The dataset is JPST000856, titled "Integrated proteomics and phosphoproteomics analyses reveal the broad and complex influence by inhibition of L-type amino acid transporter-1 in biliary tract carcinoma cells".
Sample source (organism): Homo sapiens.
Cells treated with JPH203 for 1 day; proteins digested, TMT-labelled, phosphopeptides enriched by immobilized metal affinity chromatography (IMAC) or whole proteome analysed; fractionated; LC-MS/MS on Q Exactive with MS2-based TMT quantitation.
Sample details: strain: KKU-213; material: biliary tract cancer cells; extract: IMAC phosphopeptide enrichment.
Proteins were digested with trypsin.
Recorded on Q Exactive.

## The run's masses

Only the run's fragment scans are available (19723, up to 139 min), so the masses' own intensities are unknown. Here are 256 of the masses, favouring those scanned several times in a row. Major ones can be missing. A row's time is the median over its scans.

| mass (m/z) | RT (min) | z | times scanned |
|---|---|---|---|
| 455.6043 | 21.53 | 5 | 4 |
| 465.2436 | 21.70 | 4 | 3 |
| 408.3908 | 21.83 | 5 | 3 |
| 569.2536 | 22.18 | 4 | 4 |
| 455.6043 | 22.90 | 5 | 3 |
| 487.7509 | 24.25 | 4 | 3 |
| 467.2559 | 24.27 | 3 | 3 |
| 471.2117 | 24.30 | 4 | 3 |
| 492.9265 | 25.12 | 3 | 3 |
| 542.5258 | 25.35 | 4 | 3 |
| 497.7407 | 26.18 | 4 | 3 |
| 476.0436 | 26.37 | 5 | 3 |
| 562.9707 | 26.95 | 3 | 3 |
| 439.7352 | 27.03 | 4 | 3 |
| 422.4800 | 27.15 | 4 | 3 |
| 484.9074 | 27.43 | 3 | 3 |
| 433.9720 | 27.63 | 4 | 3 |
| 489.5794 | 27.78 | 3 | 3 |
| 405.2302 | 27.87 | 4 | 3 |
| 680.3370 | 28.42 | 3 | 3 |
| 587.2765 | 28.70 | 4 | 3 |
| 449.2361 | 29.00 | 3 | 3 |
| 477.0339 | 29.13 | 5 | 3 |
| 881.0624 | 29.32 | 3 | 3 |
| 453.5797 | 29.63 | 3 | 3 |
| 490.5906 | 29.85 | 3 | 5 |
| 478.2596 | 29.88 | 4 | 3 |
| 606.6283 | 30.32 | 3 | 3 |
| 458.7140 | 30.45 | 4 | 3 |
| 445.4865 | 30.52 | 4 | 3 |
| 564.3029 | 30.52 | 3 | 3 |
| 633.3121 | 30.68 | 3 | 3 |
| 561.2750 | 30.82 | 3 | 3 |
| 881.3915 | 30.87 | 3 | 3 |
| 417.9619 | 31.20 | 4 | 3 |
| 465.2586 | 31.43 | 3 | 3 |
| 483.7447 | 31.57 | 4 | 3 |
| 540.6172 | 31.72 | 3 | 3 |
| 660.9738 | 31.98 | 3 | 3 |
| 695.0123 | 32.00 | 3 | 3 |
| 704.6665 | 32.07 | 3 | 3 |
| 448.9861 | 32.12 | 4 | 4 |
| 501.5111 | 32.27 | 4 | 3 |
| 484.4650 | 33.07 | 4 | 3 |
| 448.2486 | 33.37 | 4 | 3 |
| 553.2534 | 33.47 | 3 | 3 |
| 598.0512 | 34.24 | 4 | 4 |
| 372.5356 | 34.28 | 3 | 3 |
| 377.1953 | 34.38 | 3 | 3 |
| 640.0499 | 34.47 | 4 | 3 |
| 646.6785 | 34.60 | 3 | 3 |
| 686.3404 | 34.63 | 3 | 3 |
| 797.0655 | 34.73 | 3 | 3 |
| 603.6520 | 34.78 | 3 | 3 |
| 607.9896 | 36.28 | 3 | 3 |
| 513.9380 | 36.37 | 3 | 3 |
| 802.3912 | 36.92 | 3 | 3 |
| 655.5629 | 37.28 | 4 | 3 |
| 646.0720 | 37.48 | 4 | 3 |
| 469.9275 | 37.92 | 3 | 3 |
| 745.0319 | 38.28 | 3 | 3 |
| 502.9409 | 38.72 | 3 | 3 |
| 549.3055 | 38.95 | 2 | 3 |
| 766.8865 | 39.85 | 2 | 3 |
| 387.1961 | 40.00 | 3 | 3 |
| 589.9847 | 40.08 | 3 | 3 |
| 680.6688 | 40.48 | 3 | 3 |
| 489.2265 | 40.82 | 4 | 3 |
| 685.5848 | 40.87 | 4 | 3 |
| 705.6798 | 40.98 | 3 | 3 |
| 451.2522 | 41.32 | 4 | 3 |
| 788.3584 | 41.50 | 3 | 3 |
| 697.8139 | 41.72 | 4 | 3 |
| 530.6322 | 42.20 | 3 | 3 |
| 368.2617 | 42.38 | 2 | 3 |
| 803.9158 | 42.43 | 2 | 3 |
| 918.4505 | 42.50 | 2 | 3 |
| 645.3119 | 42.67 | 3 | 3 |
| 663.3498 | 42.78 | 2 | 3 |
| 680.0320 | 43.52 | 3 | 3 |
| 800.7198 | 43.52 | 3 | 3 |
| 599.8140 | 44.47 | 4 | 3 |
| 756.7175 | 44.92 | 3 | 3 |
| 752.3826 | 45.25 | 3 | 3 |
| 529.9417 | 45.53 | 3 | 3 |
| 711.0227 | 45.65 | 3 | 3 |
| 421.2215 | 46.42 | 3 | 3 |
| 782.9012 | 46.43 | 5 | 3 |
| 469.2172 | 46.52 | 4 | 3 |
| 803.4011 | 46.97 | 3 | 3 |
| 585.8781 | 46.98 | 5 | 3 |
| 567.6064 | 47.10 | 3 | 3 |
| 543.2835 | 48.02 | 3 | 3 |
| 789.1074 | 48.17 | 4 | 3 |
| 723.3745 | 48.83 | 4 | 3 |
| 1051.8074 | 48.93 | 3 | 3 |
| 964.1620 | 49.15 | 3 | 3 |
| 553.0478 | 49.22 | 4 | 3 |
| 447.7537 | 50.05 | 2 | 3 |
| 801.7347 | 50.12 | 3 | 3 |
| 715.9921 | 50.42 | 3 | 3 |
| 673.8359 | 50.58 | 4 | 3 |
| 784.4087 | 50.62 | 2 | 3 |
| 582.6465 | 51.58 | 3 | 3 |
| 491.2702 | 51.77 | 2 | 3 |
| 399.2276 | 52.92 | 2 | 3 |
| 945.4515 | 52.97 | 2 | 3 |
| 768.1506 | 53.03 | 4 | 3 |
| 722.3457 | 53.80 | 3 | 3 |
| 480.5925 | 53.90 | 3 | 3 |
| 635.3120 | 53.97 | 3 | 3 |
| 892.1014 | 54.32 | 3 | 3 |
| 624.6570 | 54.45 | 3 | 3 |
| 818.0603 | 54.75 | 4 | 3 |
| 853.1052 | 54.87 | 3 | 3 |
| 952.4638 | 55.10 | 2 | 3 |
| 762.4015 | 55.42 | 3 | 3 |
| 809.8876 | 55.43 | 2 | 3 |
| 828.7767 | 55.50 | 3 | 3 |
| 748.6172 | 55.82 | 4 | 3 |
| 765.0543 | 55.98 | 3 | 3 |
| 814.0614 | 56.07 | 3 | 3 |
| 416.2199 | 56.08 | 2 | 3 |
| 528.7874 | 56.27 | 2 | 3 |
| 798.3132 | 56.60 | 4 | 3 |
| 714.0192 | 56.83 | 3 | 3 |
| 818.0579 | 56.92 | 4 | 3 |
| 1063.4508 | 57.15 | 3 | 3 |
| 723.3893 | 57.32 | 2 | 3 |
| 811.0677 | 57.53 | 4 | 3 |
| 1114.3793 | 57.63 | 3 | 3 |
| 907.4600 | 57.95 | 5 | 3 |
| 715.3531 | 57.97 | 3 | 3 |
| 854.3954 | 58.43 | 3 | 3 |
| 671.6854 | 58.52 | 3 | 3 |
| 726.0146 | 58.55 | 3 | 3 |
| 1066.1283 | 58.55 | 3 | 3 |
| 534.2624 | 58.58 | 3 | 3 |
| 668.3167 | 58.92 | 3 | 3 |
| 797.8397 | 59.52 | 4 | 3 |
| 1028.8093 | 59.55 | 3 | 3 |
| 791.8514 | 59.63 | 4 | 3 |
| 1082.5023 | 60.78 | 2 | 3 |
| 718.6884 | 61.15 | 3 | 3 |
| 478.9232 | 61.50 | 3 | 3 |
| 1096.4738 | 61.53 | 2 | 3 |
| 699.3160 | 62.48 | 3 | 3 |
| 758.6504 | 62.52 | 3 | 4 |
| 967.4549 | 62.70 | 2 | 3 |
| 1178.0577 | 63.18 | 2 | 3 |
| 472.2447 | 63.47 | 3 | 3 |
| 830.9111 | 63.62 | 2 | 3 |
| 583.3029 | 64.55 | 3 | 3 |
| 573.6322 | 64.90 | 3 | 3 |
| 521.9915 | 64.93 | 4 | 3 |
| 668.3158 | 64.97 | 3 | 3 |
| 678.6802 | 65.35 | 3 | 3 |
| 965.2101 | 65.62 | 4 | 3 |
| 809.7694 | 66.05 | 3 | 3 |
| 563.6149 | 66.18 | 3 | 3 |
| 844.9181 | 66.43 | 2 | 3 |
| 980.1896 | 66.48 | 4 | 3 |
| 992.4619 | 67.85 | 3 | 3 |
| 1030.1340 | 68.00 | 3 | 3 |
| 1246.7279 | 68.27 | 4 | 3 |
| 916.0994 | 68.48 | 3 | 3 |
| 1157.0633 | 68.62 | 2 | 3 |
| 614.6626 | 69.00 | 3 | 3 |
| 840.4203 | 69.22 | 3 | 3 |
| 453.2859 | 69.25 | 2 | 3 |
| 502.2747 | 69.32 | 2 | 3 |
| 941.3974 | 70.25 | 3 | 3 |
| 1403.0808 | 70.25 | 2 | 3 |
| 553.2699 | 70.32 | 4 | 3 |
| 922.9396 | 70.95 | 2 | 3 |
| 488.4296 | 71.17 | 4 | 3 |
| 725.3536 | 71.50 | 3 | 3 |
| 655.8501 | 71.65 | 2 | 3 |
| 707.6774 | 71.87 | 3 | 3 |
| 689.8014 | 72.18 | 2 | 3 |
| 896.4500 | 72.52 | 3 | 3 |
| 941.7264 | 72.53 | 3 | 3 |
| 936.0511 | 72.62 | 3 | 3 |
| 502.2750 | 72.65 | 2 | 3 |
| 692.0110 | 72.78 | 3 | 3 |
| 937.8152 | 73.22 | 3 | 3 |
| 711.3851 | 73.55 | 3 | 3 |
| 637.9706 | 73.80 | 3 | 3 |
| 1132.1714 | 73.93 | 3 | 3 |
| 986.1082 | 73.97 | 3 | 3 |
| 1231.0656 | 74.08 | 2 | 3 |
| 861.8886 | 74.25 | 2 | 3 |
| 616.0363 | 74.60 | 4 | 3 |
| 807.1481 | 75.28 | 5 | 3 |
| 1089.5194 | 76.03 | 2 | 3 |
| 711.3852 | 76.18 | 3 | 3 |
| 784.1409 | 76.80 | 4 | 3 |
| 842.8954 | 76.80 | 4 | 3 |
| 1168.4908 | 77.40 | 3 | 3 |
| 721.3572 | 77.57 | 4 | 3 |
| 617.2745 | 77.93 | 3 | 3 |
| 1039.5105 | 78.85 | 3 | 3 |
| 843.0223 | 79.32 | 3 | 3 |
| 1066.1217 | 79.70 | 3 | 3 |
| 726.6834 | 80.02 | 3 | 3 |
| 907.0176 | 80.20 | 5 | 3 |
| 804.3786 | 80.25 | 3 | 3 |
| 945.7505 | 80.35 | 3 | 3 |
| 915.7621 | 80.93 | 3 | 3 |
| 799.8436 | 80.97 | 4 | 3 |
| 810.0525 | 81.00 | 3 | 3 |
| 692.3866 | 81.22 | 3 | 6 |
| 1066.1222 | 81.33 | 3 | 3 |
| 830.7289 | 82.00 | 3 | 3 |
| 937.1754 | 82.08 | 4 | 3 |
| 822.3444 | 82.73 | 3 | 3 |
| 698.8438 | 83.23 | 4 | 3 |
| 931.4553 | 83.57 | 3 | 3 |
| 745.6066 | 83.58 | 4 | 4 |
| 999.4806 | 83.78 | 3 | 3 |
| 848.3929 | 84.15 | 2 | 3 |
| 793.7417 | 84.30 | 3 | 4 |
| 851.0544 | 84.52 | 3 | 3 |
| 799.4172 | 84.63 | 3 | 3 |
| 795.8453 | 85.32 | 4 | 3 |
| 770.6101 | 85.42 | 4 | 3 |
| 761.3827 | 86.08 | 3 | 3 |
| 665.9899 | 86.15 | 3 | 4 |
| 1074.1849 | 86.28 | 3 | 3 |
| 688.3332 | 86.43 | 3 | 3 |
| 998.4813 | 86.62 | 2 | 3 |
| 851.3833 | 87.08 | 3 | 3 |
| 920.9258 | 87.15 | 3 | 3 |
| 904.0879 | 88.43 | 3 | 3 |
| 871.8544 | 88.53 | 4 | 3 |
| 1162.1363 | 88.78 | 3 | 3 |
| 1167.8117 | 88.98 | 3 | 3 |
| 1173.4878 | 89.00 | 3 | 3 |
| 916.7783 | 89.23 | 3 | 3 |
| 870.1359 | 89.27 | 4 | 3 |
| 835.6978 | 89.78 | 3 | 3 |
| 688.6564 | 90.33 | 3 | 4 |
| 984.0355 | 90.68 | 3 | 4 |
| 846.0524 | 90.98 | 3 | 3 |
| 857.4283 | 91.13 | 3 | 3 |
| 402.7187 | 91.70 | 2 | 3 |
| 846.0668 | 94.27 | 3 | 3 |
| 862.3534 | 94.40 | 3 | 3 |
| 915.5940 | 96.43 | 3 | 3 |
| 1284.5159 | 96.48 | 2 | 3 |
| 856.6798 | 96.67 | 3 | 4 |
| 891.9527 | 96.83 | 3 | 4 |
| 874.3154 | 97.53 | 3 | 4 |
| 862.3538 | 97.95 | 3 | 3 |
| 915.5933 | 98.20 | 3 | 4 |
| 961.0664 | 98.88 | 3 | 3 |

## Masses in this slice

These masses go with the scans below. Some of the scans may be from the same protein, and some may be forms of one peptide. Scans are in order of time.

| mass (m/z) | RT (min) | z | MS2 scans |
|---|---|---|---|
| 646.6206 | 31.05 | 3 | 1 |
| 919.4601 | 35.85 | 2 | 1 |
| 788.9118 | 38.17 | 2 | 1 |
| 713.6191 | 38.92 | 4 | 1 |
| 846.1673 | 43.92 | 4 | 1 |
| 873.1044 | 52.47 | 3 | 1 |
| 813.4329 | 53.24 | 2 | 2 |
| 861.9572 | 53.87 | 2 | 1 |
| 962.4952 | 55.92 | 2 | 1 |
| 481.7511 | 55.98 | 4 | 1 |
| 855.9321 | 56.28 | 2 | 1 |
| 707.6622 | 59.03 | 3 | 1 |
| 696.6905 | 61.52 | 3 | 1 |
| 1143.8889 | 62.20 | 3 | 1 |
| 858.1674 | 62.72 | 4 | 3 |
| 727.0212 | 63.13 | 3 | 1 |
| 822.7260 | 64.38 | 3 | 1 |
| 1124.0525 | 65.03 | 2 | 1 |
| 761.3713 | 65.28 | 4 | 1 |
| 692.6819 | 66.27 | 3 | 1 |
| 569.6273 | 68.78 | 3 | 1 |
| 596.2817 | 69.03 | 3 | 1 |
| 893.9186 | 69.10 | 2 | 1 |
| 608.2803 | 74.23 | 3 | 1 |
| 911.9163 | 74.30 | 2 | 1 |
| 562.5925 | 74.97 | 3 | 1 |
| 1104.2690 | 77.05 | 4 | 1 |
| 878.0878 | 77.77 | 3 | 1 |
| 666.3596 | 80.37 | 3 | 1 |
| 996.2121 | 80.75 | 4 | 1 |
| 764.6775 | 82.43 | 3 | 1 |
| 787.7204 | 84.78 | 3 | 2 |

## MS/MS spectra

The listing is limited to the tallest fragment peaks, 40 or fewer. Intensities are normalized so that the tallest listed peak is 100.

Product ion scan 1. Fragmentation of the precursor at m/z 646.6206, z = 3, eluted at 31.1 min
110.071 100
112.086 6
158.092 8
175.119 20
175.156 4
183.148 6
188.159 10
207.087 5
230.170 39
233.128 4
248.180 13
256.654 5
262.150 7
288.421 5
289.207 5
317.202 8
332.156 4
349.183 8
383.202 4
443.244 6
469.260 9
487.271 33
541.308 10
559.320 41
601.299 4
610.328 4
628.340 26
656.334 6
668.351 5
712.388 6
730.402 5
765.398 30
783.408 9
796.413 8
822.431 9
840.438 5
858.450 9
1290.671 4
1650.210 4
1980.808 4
Assigned peaks: {"immonium H": 110.071, "immonium R-17": 112.086, "y1-17": 158.092, "y1": 175.119, "tag ion": 230.170, "y2": 262.150, "a1": 289.207, "b1": 317.202, "y3-17": 332.156, "y3": 349.183, "y7-98^2": 383.202, "b3-98": 487.271, "y5-18": 541.308, "y5": 559.320, "y6-98": 628.340, "b6-98": 712.388, "y7-98": 765.398, "b7-98": 840.438}
Candidate peptides: {"(tmt)-STS(ph)PAGQHHS(ph)PISSR": "75%", "(tmt)-ST(ph)SPAGQHHS(ph)PISSR": "20%"}
From: Zinc finger CCCH domain-containing protein 13 (ZC3H13, Q5T200)

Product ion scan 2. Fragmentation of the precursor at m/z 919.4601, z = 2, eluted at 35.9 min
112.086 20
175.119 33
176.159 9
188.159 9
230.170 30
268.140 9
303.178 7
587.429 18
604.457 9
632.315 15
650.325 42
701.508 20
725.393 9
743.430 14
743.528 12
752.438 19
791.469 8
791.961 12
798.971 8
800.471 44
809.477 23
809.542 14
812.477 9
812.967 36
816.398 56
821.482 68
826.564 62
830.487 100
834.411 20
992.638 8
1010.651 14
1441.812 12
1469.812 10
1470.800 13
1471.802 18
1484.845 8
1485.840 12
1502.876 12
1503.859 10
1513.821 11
Assigned peaks: {"immonium R-17": 112.086, "y1": 175.119, "tag ion": 230.170, "y2": 303.178, "b1": 587.429, "y5-18": 632.315, "y5": 650.325, "b2": 743.528, "y7-98": 816.398, "b3-98": 826.564}
Candidate peptides: {"(tmt)-K(tmt)RT(ph)PS(ph)PSYQR": "90%", "(tmt)-K(tmt)RT(ph)PSPS(ph)YQR": "10%"}
From: Zinc finger CCCH domain-containing protein 13 (ZC3H13, Q5T200)

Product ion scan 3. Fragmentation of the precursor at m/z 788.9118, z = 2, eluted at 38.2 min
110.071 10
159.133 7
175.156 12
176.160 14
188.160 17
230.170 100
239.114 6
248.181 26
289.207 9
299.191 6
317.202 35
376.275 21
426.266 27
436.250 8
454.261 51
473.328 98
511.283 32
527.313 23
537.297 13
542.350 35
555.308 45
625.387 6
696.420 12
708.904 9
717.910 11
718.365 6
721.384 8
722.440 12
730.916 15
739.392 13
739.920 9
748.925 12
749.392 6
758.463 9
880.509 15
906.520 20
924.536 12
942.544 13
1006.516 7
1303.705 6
Assigned peaks: {"immonium H": 110.071, "tag ion": 230.170, "int(HT)": 239.114, "a1": 289.207, "b1": 317.202, "y1": 376.275, "a2": 426.266, "b2-18": 436.250, "b2": 454.261, "y2": 473.328, "a3": 527.313, "b3-18": 537.297, "y3-98": 542.350, "b3": 555.308, "b5-18": 721.384, "b5": 739.392, "parent-98^2": 739.920, "y7-98": 924.536, "b8-98": 1006.516}
Candidate peptides: {"(tmt)-SHTPSPTS(ph)PK(tmt)": "90%"}
From: Adenylyl cyclase-associated protein 2 (CAP2, P40123)

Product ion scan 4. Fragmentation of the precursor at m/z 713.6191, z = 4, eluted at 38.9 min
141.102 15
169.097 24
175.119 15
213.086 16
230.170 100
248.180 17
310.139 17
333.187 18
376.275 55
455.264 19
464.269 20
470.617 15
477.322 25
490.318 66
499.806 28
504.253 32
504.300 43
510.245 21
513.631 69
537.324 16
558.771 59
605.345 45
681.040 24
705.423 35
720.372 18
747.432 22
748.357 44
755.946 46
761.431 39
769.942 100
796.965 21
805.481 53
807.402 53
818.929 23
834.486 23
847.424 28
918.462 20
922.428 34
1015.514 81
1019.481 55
Assigned peaks: {"int(PD)": 213.086, "tag ion": 230.170, "int(PPD)": 310.139, "y1": 376.275, "y2": 490.318, "y7^2": 510.245, "y8^2": 558.771, "y3": 605.345, "b8-98^2": 705.423, "y4": 720.372, "b9-98^2": 769.942, "y5": 807.402, "b9^2": 818.929, "y6": 922.428, "y7": 1019.481}
Candidate peptides: {"(tmt)-K(tmt)RPS(ph)RSQEEVPPDSDDNK(tmt)": "60%", "(tmt)-K(tmt)RPSRS(ph)QEEVPPDSDDNK(tmt)": "35%"}
From: Inverted formin-2 (INF2, Q27J81)

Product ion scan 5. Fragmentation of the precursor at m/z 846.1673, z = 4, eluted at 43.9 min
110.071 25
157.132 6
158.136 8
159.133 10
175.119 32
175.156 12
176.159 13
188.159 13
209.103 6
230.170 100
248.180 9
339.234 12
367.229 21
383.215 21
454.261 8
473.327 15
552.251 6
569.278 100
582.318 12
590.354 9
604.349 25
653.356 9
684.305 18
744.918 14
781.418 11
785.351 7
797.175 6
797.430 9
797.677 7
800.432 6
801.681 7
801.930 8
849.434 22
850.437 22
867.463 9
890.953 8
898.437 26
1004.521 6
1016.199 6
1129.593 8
Assigned peaks: {"immonium H": 110.071, "y1": 175.119, "int(HA)": 209.103, "tag ion": 230.170, "a1": 339.234, "b1": 367.229, "y3": 383.215, "b2": 454.261, "y5-17": 552.251, "y5": 569.278, "b3": 582.318, "b7-18^2": 604.349, "b4": 653.356, "y6": 684.305, "b5": 781.418, "y7": 785.351, "int(PEK(tmt)TD)": 800.432, "y13^2": 849.434, "b6-18": 850.437, "y14-98^2": 890.953, "y8": 898.437}
Candidate peptides: {"(tmt)-HSQAQSK(tmt)PT(ph)T(ph)PEK(tmt)TDLTN(deam)GEHAR": "90%"}
From: Brefeldin A-inhibited guanine nucleotide-exchange protein 2 (ARFGEF2, Q9Y6D5)

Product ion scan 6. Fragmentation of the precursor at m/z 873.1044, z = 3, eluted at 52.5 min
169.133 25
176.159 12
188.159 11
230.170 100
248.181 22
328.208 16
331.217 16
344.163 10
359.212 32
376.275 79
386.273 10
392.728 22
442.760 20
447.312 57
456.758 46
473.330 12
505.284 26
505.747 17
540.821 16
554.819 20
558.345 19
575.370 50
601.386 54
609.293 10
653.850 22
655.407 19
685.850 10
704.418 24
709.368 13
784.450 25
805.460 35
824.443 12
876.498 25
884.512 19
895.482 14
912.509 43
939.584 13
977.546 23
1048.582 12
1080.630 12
Assigned peaks: {"tag ion": 230.170, "b4-98^2": 328.208, "int(PVM(ox))": 344.163, "y1": 376.275, "b1": 386.273, "b5-98^2": 392.728, "y2": 447.312, "b6-98^2": 456.758, "b7-98^2": 505.284, "b6^2": 505.747, "b8-98^2": 554.819, "y3-17": 558.345, "y3": 575.370, "b4-98": 655.407, "b10-98^2": 685.850, "y4": 704.418, "b5-98": 784.450, "y5": 805.460, "y6": 876.498, "b6-98": 912.509, "y7": 977.546, "y8": 1048.582}
Candidate peptides: {"(tmt)-RSLS(ph)EQPVM(ox)DTATATEQAK(tmt)": "75%", "(tmt)-RS(ph)LSEQPVM(ox)DTATATEQAK(tmt)": "25%"}
From: Negative elongation factor E (NELFE, P18615)

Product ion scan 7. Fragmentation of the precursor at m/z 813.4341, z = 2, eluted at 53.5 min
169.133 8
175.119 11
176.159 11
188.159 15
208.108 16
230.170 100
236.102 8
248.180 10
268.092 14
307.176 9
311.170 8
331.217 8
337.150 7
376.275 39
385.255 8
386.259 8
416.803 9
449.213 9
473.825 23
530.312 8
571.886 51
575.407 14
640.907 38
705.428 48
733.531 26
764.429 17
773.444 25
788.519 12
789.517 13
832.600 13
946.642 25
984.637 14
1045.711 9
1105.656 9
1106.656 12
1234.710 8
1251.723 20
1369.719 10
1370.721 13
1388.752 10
Assigned peaks: no ion series assigned
Candidate peptides: unassigned

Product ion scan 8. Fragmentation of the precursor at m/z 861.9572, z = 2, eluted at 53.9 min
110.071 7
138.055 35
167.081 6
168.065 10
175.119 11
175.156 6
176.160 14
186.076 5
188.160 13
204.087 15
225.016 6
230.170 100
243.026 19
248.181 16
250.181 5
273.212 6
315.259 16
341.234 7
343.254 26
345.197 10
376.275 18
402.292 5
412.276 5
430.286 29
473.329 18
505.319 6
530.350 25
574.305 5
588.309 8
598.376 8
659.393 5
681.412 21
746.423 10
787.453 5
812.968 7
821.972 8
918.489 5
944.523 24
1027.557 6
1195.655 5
Assigned peaks: {"tag ion": 230.170, "a1": 315.259, "b1": 343.254, "y1": 376.275, "a2": 402.292, "b2-18": 412.276, "b2": 430.286, "y2": 473.329, "y3": 530.350, "b4": 598.376, "y4": 659.393, "b5-98": 681.412, "y5": 746.423, "parent-98^2": 812.968, "y7": 944.523, "y8-98": 1027.557, "y10-98": 1195.655}
Candidate peptides: {"(tmt)-LSPAT(ph)PTSEGPK(tmt)": "99%"}
From: Zinc finger protein 687 (ZNF687, Q8N1G0)

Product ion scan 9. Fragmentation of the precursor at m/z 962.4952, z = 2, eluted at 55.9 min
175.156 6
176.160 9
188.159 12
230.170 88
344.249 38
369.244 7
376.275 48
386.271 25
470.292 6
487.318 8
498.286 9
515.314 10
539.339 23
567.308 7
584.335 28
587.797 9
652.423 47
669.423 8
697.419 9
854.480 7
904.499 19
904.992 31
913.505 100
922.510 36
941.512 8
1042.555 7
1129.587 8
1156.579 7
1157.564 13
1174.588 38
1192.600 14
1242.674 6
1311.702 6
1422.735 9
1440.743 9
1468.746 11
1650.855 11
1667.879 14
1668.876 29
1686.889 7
Assigned peaks: {"tag ion": 230.170, "y1": 376.275, "b1": 386.271, "a2": 487.318, "b2-17": 498.286, "b2": 515.314, "y2": 539.339, "b3-98": 584.335, "b9-98^2": 587.797, "y3": 652.423, "b4-98": 697.419, "y5": 854.480, "parent-98^2": 913.505, "y6": 941.512, "y7": 1042.555, "y8": 1129.587, "b9-98": 1174.588, "y9": 1242.674, "y10-98": 1311.702, "y11-98": 1440.743}
Candidate peptides: {"(tmt)-RES(ph)LSTSSDLYK(tmt)": "99%"}
From: Pumilio homolog 2 (PUM2, Q8TB72)

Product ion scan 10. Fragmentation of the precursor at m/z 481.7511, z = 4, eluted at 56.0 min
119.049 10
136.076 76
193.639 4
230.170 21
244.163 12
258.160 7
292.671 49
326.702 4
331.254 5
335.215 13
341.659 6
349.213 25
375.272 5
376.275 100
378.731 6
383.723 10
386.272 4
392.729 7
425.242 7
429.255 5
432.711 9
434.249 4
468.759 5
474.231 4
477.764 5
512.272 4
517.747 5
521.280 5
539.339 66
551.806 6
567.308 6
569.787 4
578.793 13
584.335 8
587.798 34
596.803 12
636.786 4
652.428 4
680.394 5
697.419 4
The same neutral mass as scan 9, in a different charge state and at about the same time. Recurring here: that scan's b1, y1, y2 and y3.
Assigned peaks: {"immonium Y": 136.076, "b1^2": 193.639, "tag ion": 230.170, "b2^2": 258.160, "b3-98^2": 292.671, "b3^2": 341.659, "b4-98^2": 349.213, "y1": 376.275, "b1": 386.272, "b5-98^2": 392.729, "b5-18^2": 432.711, "y2": 539.339, "b3-98": 584.335, "b9-98^2": 587.798, "b9^2": 636.786, "y3": 652.428, "b4-98": 697.419}
Candidate peptides: {"(tmt)-RES(ph)LSTSSDLYK(tmt)": "99%"}
From: Pumilio homolog 2 (PUM2, Q8TB72)

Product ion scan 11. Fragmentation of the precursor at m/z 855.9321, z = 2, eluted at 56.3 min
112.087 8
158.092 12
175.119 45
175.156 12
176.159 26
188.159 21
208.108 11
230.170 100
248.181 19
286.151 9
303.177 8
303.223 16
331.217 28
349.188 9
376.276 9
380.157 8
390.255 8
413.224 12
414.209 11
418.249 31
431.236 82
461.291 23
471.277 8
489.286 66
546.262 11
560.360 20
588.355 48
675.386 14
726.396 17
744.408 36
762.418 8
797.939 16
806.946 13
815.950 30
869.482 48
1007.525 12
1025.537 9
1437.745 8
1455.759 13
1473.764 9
Assigned peaks: {"immonium R-17": 112.087, "y1-17": 158.092, "y1": 175.119, "tag ion": 230.170, "y2-17": 286.151, "y2": 303.177, "a1": 303.223, "b1": 331.217, "a2": 390.255, "y3-18": 413.224, "y3-17": 414.209, "b2": 418.249, "y3": 431.236, "a3": 461.291, "b3-18": 471.277, "b3": 489.286, "y4": 546.262, "a4": 560.360, "b4": 588.355, "b5": 675.386, "b6-98": 744.408, "parent-98^2": 806.946, "y7": 869.482, "y9-98": 1025.537}
Candidate peptides: {"(tmt)-TSAVSS(ph)PLLDQQR": "99%"}
From: Zinc finger CCCH domain-containing protein 13 (ZC3H13, Q5T200)

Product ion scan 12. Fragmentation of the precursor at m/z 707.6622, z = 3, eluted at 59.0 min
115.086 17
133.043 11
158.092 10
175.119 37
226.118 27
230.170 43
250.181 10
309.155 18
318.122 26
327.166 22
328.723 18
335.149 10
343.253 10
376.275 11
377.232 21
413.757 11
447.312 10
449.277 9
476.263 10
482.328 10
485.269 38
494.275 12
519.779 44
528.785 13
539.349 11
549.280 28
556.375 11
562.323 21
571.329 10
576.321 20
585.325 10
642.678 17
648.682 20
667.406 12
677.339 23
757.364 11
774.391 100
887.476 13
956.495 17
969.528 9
Assigned peaks: {"immonium C(cam)": 133.043, "y1-17": 158.092, "y1": 175.119, "int(PQ)": 226.118, "tag ion": 230.170, "b2^2": 250.181, "int(PQT-18)": 309.155, "y2-17": 318.122, "int(PQT)": 327.166, "y2": 335.149, "b1": 343.253, "b5-98^2": 377.232, "b2-17": 482.328, "b7-98^2": 485.269, "b3-17": 539.349, "y4": 549.280, "b3": 556.375, "b4-17": 667.406, "y5": 677.339, "y6-17": 757.364, "y6": 774.391, "y7": 887.476, "y8-98": 956.495, "b7-98": 969.528}
Candidate peptides: {"(tmt)-LRGQS(ph)TDS(ph)LPQTIC(cam)R": "95%"}
From: FERM domain-containing protein 6 (FRMD6, Q96NE9)

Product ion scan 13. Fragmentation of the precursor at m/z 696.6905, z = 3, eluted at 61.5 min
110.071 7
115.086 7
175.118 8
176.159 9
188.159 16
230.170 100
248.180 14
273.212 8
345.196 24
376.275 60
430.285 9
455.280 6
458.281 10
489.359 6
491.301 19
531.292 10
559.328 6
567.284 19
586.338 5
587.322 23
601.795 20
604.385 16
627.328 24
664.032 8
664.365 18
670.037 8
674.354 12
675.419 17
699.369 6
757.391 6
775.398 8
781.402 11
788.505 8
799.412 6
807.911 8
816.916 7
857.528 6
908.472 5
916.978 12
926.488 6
Assigned peaks: {"tag ion": 230.170, "b1": 345.196, "y1": 376.275, "a2": 430.285, "b2": 458.281, "y2": 491.301, "a3": 559.328, "b8^2": 567.284, "b3": 587.322, "b9-98^2": 601.795, "y3": 604.385, "parent-98^3": 664.032, "b4": 674.354, "y4": 675.419, "b5-18": 757.391, "b5": 775.398, "y5": 788.505, "b13-98^2": 807.911, "y6-98": 857.528}
Candidate peptides: {"(tmt)-DLESTSRDS(ph)LALDK(tmt)": "98%"}
From: Zinc finger CCCH domain-containing protein 13 (ZC3H13, Q5T200)

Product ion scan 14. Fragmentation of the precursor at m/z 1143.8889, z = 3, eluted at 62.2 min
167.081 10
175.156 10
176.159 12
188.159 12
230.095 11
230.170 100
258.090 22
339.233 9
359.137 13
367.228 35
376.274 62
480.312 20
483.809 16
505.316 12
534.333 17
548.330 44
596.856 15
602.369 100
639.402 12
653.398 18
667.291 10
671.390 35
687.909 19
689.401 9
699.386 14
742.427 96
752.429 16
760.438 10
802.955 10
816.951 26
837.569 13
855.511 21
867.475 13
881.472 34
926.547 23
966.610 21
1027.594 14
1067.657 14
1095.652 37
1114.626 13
Assigned peaks: {"int(PC(cam)-28)": 230.095, "tag ion": 230.170, "int(PC(cam))": 258.090, "a1": 339.233, "int(PC(cam)T)": 359.137, "b1": 367.228, "y1": 376.274, "b2": 480.312, "b4^2": 483.809, "y2": 505.316, "b5^2": 548.330, "b6^2": 596.856, "y3": 602.369, "b7^2": 653.398, "y4-98": 671.390, "b8-98^2": 687.909, "y5-98": 742.427, "b9-98^2": 752.429, "b10-98^2": 816.951, "b3": 837.569, "y6-98": 855.511, "b11-98^2": 881.472, "y7-98": 926.547, "b4": 966.610, "y8-98": 1027.594, "a5": 1067.657, "b5": 1095.652, "y9-98": 1114.626}
Candidate peptides: {"(tmt)-HIK(tmt)EEPLS(ph)EEEPC(cam)TSTAIAS(ph)PEK(tmt)": "99%"}
From: Nucleolar protein 58 (NOP58, Q9Y2X3)

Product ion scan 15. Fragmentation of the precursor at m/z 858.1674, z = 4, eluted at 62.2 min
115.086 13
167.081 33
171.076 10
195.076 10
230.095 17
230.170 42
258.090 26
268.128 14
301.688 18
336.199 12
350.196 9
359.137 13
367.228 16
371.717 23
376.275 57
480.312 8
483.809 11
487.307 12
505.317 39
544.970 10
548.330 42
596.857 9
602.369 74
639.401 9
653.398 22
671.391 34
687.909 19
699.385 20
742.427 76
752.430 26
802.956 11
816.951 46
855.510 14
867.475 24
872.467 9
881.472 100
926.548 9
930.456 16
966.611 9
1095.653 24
Same neutral mass as scan 14, in a different charge state and at about the same time. Shared peaks include that scan's b4^2, b5, b5^2, b6^2, b7^2, y1, y2 and y3.
Assigned peaks: {"int(PC(cam)-28)": 230.095, "tag ion": 230.170, "int(PC(cam))": 258.090, "y3^2": 301.688, "y4-98^2": 336.199, "int(PC(cam)T)": 359.137, "b1": 367.228, "y5-98^2": 371.717, "y1": 376.275, "b2": 480.312, "b4^2": 483.809, "y2-18": 487.307, "y2": 505.317, "b5^2": 548.330, "b6^2": 596.857, "y3": 602.369, "b7^2": 653.398, "y4-98": 671.391, "b8-98^2": 687.909, "y5-98": 742.427, "b9-98^2": 752.430, "b10-98^2": 816.951, "y6-98": 855.510, "b11-98^2": 881.472, "y7-98": 926.548, "b11^2": 930.456, "b4": 966.611, "b5": 1095.653}
Candidate peptides: {"(tmt)-HIK(tmt)EEPLS(ph)EEEPC(cam)TSTAIAS(ph)PEK(tmt)": "99%"}
From: Nucleolar protein 58 (NOP58, Q9Y2X3)

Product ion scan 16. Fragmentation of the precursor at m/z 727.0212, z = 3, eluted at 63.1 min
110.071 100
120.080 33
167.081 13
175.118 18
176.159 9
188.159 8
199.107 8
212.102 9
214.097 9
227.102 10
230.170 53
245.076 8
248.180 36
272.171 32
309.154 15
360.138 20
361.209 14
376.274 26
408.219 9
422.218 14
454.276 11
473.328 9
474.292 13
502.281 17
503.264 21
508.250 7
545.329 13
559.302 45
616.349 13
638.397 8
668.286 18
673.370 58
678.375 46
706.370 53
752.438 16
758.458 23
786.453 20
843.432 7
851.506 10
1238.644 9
Assigned peaks: {"immonium H": 110.071, "immonium F": 120.080, "y1": 175.118, "tag ion": 230.170, "y2": 272.171, "b6^2": 422.218, "y4-98": 454.276, "b3": 502.281, "b4": 559.302, "y6-98": 638.397, "a5": 678.375, "b5": 706.370, "y7-98": 752.438, "b6": 843.432, "y8-98": 851.506, "y12-98": 1238.644}
Candidate peptides: {"(tmt)-SGQGFHGNSEVNAILS(ph)PR": "99%"}
From: Pumilio homolog 2 (PUM2, Q8TB72)

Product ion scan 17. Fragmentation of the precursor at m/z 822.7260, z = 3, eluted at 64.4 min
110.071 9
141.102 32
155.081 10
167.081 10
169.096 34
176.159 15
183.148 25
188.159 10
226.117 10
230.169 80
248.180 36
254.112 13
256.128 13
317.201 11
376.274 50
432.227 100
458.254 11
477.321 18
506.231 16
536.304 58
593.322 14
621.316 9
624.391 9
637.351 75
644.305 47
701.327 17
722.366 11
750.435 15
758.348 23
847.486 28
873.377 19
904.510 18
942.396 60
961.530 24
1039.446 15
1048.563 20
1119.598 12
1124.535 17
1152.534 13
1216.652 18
Assigned peaks: {"int(PA-28)": 141.102, "int(GP)": 155.081, "int(PA)": 169.096, "tag ion": 230.169, "int(PAS)": 256.128, "b1": 317.201, "y1": 376.274, "b2": 432.227, "y2": 536.304, "y3": 637.351, "b4": 644.305, "b5": 701.327, "y4": 750.435, "b6": 758.348, "y5": 847.486, "b7": 873.377, "y6": 904.510, "b8-98": 942.396, "y7": 961.530, "b9-98": 1039.446, "y8": 1048.563, "y9": 1119.598, "b10-98": 1152.534, "y10": 1216.652}
Candidate peptides: {"(tmt)-SDPDGGDS(ph)PLPASGGPLTC(cam)K(tmt)": "99%"}
From: Zinc finger protein 687 (ZNF687, Q8N1G0)

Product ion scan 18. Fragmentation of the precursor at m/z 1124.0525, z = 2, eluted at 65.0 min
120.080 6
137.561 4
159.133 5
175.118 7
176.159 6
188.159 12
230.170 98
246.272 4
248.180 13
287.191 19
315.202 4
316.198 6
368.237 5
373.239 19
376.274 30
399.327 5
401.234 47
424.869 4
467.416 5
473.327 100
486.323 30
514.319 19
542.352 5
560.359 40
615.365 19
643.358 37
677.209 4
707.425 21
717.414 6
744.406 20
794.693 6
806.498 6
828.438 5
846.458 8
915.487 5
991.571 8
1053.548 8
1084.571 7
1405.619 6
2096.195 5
Assigned peaks: {"immonium F": 120.080, "tag ion": 230.170, "b1": 287.191, "a2": 373.239, "y1": 376.274, "b2": 401.234, "y2": 473.327, "a3": 486.323, "b3": 514.319, "y3-18": 542.352, "y3": 560.359, "a4": 615.365, "b4": 643.358, "y4": 707.425, "b5": 744.406, "y5": 806.498, "y7": 991.571}
Candidate peptides: {"(tmt)-GNIETT(ph)SEDGQVFSPK(tmt)": "60%", "(tmt)-GNIETTS(ph)EDGQVFSPK(tmt)": "35%"}
From: Zinc finger CCCH domain-containing protein 13 (ZC3H13, Q5T200)

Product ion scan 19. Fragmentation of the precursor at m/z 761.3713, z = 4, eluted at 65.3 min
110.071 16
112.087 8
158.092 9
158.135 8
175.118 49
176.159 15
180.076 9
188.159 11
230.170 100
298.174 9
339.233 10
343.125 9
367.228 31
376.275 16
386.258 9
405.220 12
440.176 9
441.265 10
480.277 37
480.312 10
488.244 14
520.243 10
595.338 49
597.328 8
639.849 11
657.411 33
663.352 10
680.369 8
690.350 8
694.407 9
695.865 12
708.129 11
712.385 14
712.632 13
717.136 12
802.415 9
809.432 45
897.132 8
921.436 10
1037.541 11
Assigned peaks: {"immonium H": 110.071, "immonium R-17": 112.087, "y1-17": 158.092, "y1": 175.118, "tag ion": 230.170, "b3^2": 298.174, "a1": 339.233, "b1": 367.228, "b5^2": 405.220, "y6^2": 480.277, "b2": 480.312, "y4": 488.244, "b3": 595.338, "b8^2": 597.328, "b4": 694.407, "b10-98^2": 695.865, "b5": 809.432, "b7": 1037.541}
Candidate peptides: {"(tmt)-HLDVDLDRQS(ph)LSS(ph)IDK(tmt)NPSER": "50%", "(tmt)-HLDVDLDRQS(ph)LS(ph)SIDK(tmt)NPSER": "45%"}
From: Brefeldin A-inhibited guanine nucleotide-exchange protein 2 (ARFGEF2, Q9Y6D5)

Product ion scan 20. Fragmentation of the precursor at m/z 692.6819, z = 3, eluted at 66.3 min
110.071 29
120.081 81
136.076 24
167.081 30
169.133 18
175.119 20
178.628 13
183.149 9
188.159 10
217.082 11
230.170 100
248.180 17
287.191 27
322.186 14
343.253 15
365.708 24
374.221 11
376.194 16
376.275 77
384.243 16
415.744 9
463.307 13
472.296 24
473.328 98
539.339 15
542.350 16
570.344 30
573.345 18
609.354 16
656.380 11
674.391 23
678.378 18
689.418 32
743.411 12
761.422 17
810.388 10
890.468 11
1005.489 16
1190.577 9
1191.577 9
Assigned peaks: {"immonium F": 120.081, "int(SE)": 217.082, "tag ion": 230.170, "b1": 343.253, "y1": 376.275, "b2": 472.296, "y2": 473.328, "y3-98": 542.350, "b3": 573.345, "b4-18": 656.380, "b4": 674.391, "y4-98": 689.418, "b5-18": 743.411, "b5": 761.422, "b6": 890.468, "b7": 1005.489, "b9": 1190.577, "b9+i": 1191.577}
Candidate peptides: {"(tmt)-IETTSEDGQVFS(ph)PK(tmt)": "99%"}
From: Zinc finger CCCH domain-containing protein 13 (ZC3H13, Q5T200)

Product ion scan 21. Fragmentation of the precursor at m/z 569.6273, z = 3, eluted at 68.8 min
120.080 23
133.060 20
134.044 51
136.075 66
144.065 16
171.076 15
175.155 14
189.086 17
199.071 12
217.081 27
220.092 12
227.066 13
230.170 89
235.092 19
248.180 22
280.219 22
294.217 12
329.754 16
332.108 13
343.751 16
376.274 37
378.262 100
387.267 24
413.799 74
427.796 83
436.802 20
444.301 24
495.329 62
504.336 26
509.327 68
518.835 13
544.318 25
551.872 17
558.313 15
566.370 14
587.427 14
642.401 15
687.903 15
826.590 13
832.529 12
Assigned peaks: {"y1": 134.044, "immonium Y": 136.075, "y2-18": 217.081, "tag ion": 230.170, "y2": 235.092, "b1^2": 294.217, "y3-18": 332.108, "b2^2": 343.751, "b3-98^2": 378.262, "b4-98^2": 427.796, "b5-98^2": 509.327, "b5^2": 558.313, "b1": 587.427, "b8-98^2": 687.903}
Candidate peptides: {"(tmt)-K(tmt)VS(ph)VYLEDTD": "99%"}
From: Myelin protein zero-like protein 2 (MPZL2, O60487)

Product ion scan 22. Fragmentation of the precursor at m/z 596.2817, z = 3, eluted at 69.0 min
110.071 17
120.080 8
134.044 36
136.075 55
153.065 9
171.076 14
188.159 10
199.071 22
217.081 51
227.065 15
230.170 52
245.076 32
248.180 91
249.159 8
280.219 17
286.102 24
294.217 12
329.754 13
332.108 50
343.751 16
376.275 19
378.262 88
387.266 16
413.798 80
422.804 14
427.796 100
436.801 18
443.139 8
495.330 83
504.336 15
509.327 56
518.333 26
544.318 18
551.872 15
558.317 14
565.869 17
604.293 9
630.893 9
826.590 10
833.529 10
Compared with scan 21, the neutral mass is about 79.96 Da heavier. Shared peaks include scan 21's b1^2, b2^2, b5^2 and y1.
Assigned peaks: {"y1": 134.044, "immonium Y": 136.075, "y2-98": 217.081, "int(ED-18)": 227.065, "tag ion": 230.170, "int(ED)": 245.076, "b1^2": 294.217, "y3-98": 332.108, "b2^2": 343.751, "b3-98^2": 378.262, "b4-98^2": 427.796, "b5-98^2": 509.327, "b5^2": 558.317, "b6-98^2": 565.869}
Candidate peptides: {"(tmt)-K(tmt)VS(ph)VYLEDT(ph)D": "99%"}
From: Myelin protein zero-like protein 2 (MPZL2, O60487)

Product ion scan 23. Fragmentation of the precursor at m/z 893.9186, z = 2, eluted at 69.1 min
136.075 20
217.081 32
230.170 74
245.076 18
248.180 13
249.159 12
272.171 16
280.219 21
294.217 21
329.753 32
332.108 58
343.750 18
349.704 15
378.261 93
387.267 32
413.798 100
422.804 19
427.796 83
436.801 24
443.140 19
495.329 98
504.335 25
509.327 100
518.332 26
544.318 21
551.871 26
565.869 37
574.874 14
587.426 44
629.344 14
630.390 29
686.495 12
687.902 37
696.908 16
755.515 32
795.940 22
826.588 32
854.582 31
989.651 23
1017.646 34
Assigned peaks: {"immonium Y": 136.075, "y2-98": 217.081, "tag ion": 230.170, "y3-98": 332.108, "b5-98^2": 509.327, "b6-98^2": 565.869, "b1": 587.426, "b7-98^2": 630.390, "b2": 686.495, "b8-98^2": 687.902, "b3-98": 755.515, "b4-98": 854.582, "b5-98": 1017.646}
Candidate peptides: {"(tmt)-K(tmt)VS(ph)VYLEDT(ph)D": "99%"}
From: Myelin protein zero-like protein 2 (MPZL2, O60487)

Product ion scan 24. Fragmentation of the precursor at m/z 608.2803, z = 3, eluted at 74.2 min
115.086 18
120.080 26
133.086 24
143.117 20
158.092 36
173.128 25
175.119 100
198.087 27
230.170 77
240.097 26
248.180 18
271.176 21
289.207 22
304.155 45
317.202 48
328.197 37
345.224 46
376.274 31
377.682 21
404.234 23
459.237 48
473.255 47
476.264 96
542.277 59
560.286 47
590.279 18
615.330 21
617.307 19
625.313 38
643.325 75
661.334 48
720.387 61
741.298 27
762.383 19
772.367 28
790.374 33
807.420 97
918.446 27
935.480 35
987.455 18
Assigned peaks: {"y1-17": 158.092, "y1": 175.119, "tag ion": 230.170, "y2-17": 271.176, "a1": 289.207, "y5^2": 304.155, "b1": 317.202, "y3-17": 328.197, "y3": 345.224, "b2": 404.234, "y4-17": 459.237, "b3-98": 473.255, "y4": 476.264, "b4-98": 560.286, "y5-17": 590.279, "b5-98": 661.334, "y6": 720.387, "b5-18": 741.298, "b6-98": 790.374, "y7": 807.420, "y8": 935.480}
Candidate peptides: {"(tmt)-SSS(ph)STEQSLMMGLR": "75%", "(tmt)-SSSS(ph)TEQSLMMGLR": "15%"}
From: Zinc finger protein 687 (ZNF687, Q8N1G0)

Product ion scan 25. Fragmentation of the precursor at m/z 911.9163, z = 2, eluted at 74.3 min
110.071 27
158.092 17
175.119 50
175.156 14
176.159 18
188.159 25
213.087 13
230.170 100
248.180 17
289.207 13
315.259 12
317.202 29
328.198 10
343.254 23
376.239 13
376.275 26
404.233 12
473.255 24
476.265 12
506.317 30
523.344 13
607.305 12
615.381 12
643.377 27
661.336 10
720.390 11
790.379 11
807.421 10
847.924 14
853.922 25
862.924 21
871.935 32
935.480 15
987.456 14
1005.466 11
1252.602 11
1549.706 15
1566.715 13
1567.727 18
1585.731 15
Assigned peaks: {"y1-17": 158.092, "y1": 175.119, "tag ion": 230.170, "a1": 289.207, "b1": 317.202, "y3-17": 328.198, "a2": 376.239, "b2": 404.233, "b3-98": 473.255, "y4": 476.265, "y5": 607.305, "b5-98": 661.336, "y6": 720.390, "b6-98": 790.379, "y7": 807.421, "parent-98^2": 862.924, "y8": 935.480, "b8-98": 1005.466, "y11": 1252.602}
Candidate peptides: {"(tmt)-SSS(ph)STEQSLMMGLR": "95%"}
From: Zinc finger protein 687 (ZNF687, Q8N1G0)

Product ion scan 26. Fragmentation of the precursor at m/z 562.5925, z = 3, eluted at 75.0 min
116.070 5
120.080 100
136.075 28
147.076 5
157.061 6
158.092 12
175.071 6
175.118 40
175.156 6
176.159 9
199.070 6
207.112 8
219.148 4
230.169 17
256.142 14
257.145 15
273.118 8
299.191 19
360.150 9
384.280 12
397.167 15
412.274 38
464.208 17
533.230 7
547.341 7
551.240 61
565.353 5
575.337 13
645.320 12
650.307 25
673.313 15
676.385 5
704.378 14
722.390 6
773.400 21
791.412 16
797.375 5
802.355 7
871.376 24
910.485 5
Assigned peaks: {"immonium F": 120.080, "immonium Y": 136.075, "int(SS-28)": 147.076, "int(SS-18)": 157.061, "y1-17": 158.092, "int(SS)": 175.071, "y1": 175.118, "tag ion": 230.169, "y2-17": 273.118, "y3-17": 360.150, "b1": 397.167, "b2-98": 412.274, "y4": 464.208, "y5-18": 533.230, "y5": 551.240, "b3-98": 575.337, "a3": 645.320, "y6": 650.307, "b3": 673.313, "b4-98": 704.378, "b5-98": 791.412, "y7": 797.375, "b4": 802.355, "b5-18": 871.376}
Candidate peptides: {"(tmt)-S(ph)LYESFVSSSDR": "99%"}
From: Negative elongation factor E (NELFE, P18615)

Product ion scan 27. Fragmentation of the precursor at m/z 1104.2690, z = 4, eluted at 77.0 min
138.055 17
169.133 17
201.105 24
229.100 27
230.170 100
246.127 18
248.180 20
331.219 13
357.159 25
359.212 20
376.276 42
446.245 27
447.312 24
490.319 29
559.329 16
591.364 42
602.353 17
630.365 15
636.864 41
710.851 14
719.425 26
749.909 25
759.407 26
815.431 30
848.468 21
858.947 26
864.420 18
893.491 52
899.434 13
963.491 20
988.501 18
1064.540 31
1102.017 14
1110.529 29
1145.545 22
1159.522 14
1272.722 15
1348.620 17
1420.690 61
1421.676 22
Assigned peaks: no ion series assigned
Candidate peptides: none found

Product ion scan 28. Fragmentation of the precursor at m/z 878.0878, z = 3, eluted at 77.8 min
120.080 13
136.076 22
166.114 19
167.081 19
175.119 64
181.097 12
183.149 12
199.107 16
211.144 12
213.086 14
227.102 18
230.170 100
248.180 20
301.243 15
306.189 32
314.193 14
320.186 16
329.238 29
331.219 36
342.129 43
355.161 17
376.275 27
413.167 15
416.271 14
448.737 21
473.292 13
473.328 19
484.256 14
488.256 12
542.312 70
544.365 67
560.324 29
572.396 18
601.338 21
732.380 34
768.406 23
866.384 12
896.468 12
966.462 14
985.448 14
Assigned peaks: {"immonium Y": 136.076, "y2^2": 166.114, "y1": 175.119, "tag ion": 230.170, "a1": 301.243, "y2-17": 314.193, "b1": 329.238, "y2": 331.219, "int(PEQ)": 355.161, "b2": 416.271, "y7^2": 448.737, "b3": 473.292, "b4-98": 542.312, "b6-98": 768.406, "b6": 866.384, "y8-17": 966.462}
Candidate peptides: {"(tmt)-VSGS(ph)PEQAVEENLSSYSLDRR": "90%"}
From: Transforming acidic coiled-coil-containing protein 3 (TACC3, Q9Y6A5)

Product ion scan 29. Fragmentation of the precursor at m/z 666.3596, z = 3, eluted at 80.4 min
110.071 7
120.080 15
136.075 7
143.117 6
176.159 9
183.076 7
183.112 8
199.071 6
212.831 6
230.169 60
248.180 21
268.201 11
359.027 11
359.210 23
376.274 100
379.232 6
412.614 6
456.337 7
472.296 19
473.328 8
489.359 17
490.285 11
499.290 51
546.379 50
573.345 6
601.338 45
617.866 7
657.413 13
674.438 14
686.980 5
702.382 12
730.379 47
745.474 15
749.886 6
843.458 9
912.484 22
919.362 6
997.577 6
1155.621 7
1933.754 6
Assigned peaks: {"tag ion": 230.169, "b1": 359.210, "y1": 376.274, "b2": 472.296, "y2": 489.359, "y3": 546.379, "a3": 573.345, "b3": 601.338, "y4-17": 657.413, "y4": 674.438, "a4": 702.382, "b4": 730.379, "y5": 745.474, "b5": 843.458, "b6-98": 912.484}
Candidate peptides: {"(tmt)-ELEELS(ph)LEAQGIK(tmt)": "99%"}
From: Eukaryotic translation initiation factor 5B (EIF5B, O60841)

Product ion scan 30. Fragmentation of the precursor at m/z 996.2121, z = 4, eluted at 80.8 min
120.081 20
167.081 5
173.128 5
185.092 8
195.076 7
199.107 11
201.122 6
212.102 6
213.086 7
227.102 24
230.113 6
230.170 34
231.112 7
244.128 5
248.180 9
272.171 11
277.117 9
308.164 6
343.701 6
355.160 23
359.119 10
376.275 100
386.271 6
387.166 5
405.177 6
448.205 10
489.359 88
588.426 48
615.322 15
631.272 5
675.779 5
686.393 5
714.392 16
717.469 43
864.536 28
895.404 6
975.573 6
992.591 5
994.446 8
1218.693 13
Assigned peaks: {"immonium F": 120.081, "int(TV-28)": 173.128, "int(DP-28)": 185.092, "int(PE-28)": 199.107, "int(TV)": 201.122, "int(TQ-18)": 212.102, "int(DP)": 213.086, "int(PE)": 227.102, "int(TQ)": 230.113, "tag ion": 230.170, "int(FE)": 277.117, "b3-98^2": 308.164, "int(PEQ)": 355.160, "int(QDD)": 359.119, "y1": 376.275, "b1": 386.271, "int(EQF-18)": 387.166, "int(EQF)": 405.177, "b5-98^2": 448.205, "y2": 489.359, "y3": 588.426, "b3-98": 615.322, "int(PEQFE)": 631.272, "b4-98": 714.392, "y4": 717.469, "y5": 864.536, "b5-98": 895.404, "y6-17": 975.573, "y6": 992.591, "y8": 1218.693}
Candidate peptides: {"(tmt)-RC(cam)S(ph)VT(ph)SM(ox)ESTVSSGTQTTVQDDPEQFEVIK(tmt) with an M+1 precursor": "50%", "(tmt)-RC(cam)S(ph)VTSM(ox)ESTVSS(ph)GTQTTVQDDPEQFEVIK(tmt) with an M+1 precursor": "5%", "(tmt)-RC(cam)S(ph)VTSM(ox)ESTVS(ph)SGTQTTVQDDPEQFEVIK(tmt) with an M+1 precursor": "5%", "anything else": "40%"}
From: Brefeldin A-inhibited guanine nucleotide-exchange protein 2 (ARFGEF2, Q9Y6D5), if the peptide is right

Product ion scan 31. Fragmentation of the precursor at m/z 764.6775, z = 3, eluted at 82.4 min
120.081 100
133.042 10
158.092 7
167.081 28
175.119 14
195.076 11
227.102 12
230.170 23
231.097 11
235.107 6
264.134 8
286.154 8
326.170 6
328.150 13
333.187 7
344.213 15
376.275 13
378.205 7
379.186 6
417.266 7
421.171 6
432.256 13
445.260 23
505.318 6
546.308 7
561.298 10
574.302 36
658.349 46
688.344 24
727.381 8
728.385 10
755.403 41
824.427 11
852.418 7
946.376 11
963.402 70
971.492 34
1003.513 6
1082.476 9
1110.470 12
Assigned peaks: {"immonium F": 120.081, "immonium C(cam)": 133.042, "y1-17": 158.092, "y1": 175.119, "int(PE)": 227.102, "tag ion": 230.170, "int(TE)": 231.097, "int(PEV)": 326.170, "y3": 333.187, "b1": 344.213, "y7^2": 378.205, "a2": 417.266, "y4": 432.256, "b2": 445.260, "a3": 546.308, "y5": 561.298, "b3": 574.302, "y6": 658.349, "b4": 688.344, "y7": 755.403, "y8-98": 824.427, "b6-17": 946.376, "b6": 963.402, "y9-98": 971.492, "a7": 1082.476, "b7": 1110.470}
Candidate peptides: {"(tmt)-NTENC(cam)DFLFS(ph)PPEVTGR": "99%"}
From: Transforming acidic coiled-coil-containing protein 3 (TACC3, Q9Y6A5)

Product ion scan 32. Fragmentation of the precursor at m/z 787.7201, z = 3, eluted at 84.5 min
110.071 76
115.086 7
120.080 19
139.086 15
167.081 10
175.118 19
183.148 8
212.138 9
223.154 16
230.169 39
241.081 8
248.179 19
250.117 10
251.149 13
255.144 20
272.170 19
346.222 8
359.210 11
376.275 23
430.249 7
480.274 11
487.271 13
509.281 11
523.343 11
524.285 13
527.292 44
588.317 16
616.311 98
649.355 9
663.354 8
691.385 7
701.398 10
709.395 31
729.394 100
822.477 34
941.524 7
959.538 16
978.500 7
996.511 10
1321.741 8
Assigned peaks: {"immonium H": 110.071, "y1": 175.118, "int(LH-28)": 223.154, "tag ion": 230.169, "int(LH)": 251.149, "y2-17": 255.144, "y2": 272.170, "b1": 359.210, "b2": 430.249, "y9-98^2": 480.274, "b3": 487.271, "y5-18": 509.281, "y5": 527.292, "a4": 588.317, "b4": 616.311, "a5": 701.398, "y7-98": 709.395, "b5": 729.394, "y8-98": 822.477, "y9-98": 959.538, "b8-98": 996.511}
Candidate peptides: {"(tmt)-EAGELPTS(ph)PLHLLS(ph)PGTPR": "80%", "(tmt)-EAGELPT(ph)SPLHLLS(ph)PGTPR": "20%"}
From: Lethal(3)malignant brain tumor-like protein 2 (L3MBTL2, Q969R5)

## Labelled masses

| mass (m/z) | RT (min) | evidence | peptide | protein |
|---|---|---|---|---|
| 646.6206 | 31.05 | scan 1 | (tmt)-STS(ph)PAGQHHS(ph)PISSR (site uncertain) | ZC3H13 |
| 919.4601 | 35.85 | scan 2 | (tmt)-K(tmt)RT(ph)PS(ph)PSYQR (site uncertain) | ZC3H13 |
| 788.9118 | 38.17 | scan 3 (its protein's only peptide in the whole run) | (tmt)-SHTPSPTS(ph)PK(tmt) | CAP2 (rests on one peptide) |
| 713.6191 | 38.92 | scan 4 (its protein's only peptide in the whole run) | (tmt)-K(tmt)RPS(ph)RSQEEVPPDSDDNK(tmt) (site uncertain) | INF2 (rests on one peptide) |
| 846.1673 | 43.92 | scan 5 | (tmt)-HSQAQSK(tmt)PT(ph)T(ph)PEK(tmt)TDLTN(deam)GEHAR | ARFGEF2 |
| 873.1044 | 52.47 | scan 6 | (tmt)-RSLS(ph)EQPVM(ox)DTATATEQAK(tmt) (site uncertain) | NELFE |
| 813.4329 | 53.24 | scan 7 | unknown | - |
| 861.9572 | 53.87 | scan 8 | (tmt)-LSPAT(ph)PTSEGPK(tmt) | ZNF687 |
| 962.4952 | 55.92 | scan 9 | (tmt)-RES(ph)LSTSSDLYK(tmt) | PUM2 |
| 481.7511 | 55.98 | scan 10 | (tmt)-RES(ph)LSTSSDLYK(tmt) | PUM2 |
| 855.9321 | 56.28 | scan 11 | (tmt)-TSAVSS(ph)PLLDQQR | ZC3H13 |
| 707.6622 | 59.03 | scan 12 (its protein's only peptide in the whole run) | (tmt)-LRGQS(ph)TDS(ph)LPQTIC(cam)R | FRMD6 (rests on one peptide) |
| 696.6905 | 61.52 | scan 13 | (tmt)-DLESTSRDS(ph)LALDK(tmt) | ZC3H13 |
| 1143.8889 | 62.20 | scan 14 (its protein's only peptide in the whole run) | (tmt)-HIK(tmt)EEPLS(ph)EEEPC(cam)TSTAIAS(ph)PEK(tmt) | NOP58 (rests on one peptide) |
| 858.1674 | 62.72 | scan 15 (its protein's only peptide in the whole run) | (tmt)-HIK(tmt)EEPLS(ph)EEEPC(cam)TSTAIAS(ph)PEK(tmt) | NOP58 (rests on one peptide) |
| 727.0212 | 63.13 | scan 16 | (tmt)-SGQGFHGNSEVNAILS(ph)PR | PUM2 |
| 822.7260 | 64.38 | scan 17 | (tmt)-SDPDGGDS(ph)PLPASGGPLTC(cam)K(tmt) | ZNF687 |
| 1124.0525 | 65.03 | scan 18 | (tmt)-GNIETT(ph)SEDGQVFSPK(tmt) (site uncertain) | ZC3H13 |
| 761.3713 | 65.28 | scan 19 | (tmt)-HLDVDLDRQS(ph)LSS(ph)IDK(tmt)NPSER (site uncertain) | ARFGEF2 |
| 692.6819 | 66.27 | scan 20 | (tmt)-IETTSEDGQVFS(ph)PK(tmt) | ZC3H13 |
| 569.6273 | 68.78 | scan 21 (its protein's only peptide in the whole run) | (tmt)-K(tmt)VS(ph)VYLEDTD | MPZL2 (rests on one peptide) |
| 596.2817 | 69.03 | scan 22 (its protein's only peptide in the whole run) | (tmt)-K(tmt)VS(ph)VYLEDT(ph)D | MPZL2 (rests on one peptide) |
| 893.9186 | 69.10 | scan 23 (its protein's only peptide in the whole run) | (tmt)-K(tmt)VS(ph)VYLEDT(ph)D | MPZL2 (rests on one peptide) |
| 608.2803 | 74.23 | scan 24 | (tmt)-SSS(ph)STEQSLMMGLR (site uncertain) | ZNF687 |
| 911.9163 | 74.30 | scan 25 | (tmt)-SSS(ph)STEQSLMMGLR | ZNF687 |
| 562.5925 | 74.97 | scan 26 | (tmt)-S(ph)LYESFVSSSDR | NELFE |
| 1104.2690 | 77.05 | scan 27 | unknown | - |
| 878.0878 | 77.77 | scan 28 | (tmt)-VSGS(ph)PEQAVEENLSSYSLDRR | TACC3 |
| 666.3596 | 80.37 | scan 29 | (tmt)-ELEELS(ph)LEAQGIK(tmt) | EIF5B |
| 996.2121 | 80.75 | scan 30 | (tmt)-RC(cam)S(ph)VT(ph)SM(ox)ESTVSSGTQTTVQDDPEQFEVIK(tmt) with an M+1 precursor (uncertain) | ARFGEF2, if the peptide is right |
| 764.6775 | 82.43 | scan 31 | (tmt)-NTENC(cam)DFLFS(ph)PPEVTGR | TACC3 |
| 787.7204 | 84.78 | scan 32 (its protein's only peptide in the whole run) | (tmt)-EAGELPTS(ph)PLHLLS(ph)PGTPR (site uncertain) | L3MBTL2 (rests on one peptide) |

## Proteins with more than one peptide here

- Scans 1, 2, 11, 13, 18 and 20: 6 peptides of Zinc finger CCCH domain-containing protein 13 (ZC3H13, Q5T200). These scans cover residues 237-249, 316-330, 352-361, 980-995 and 1401-1414 of its 1668 residues.
- Scans 5 and 19: 2 peptides of Brefeldin A-inhibited guanine nucleotide-exchange protein 2 (ARFGEF2, Q9Y6D5). These scans cover residues 235-257 and 1502-1522 of its 1785 residues. Scan 30 may belong here too.
- Scans 6 and 26: 2 peptides of Negative elongation factor E (NELFE, P18615). These scans cover residues 48-66 and 131-142 of its 380 residues.
- Scans 8, 17, 24 and 25: 3 peptides of Zinc finger protein 687 (ZNF687, Q8N1G0). These scans cover residues 373-384, 1116-1129 and 1184-1203 of its 1237 residues.
- Scans 9, 10 and 16: 2 peptides of Pumilio homolog 2 (PUM2, Q8TB72). These scans cover residues 67-84 and 585-596 of its 1066 residues.
- Scans 28 and 31: 2 peptides of Transforming acidic coiled-coil-containing protein 3 (TACC3, Q9Y6A5). These scans cover residues 16-32 and 174-194 of its 838 residues.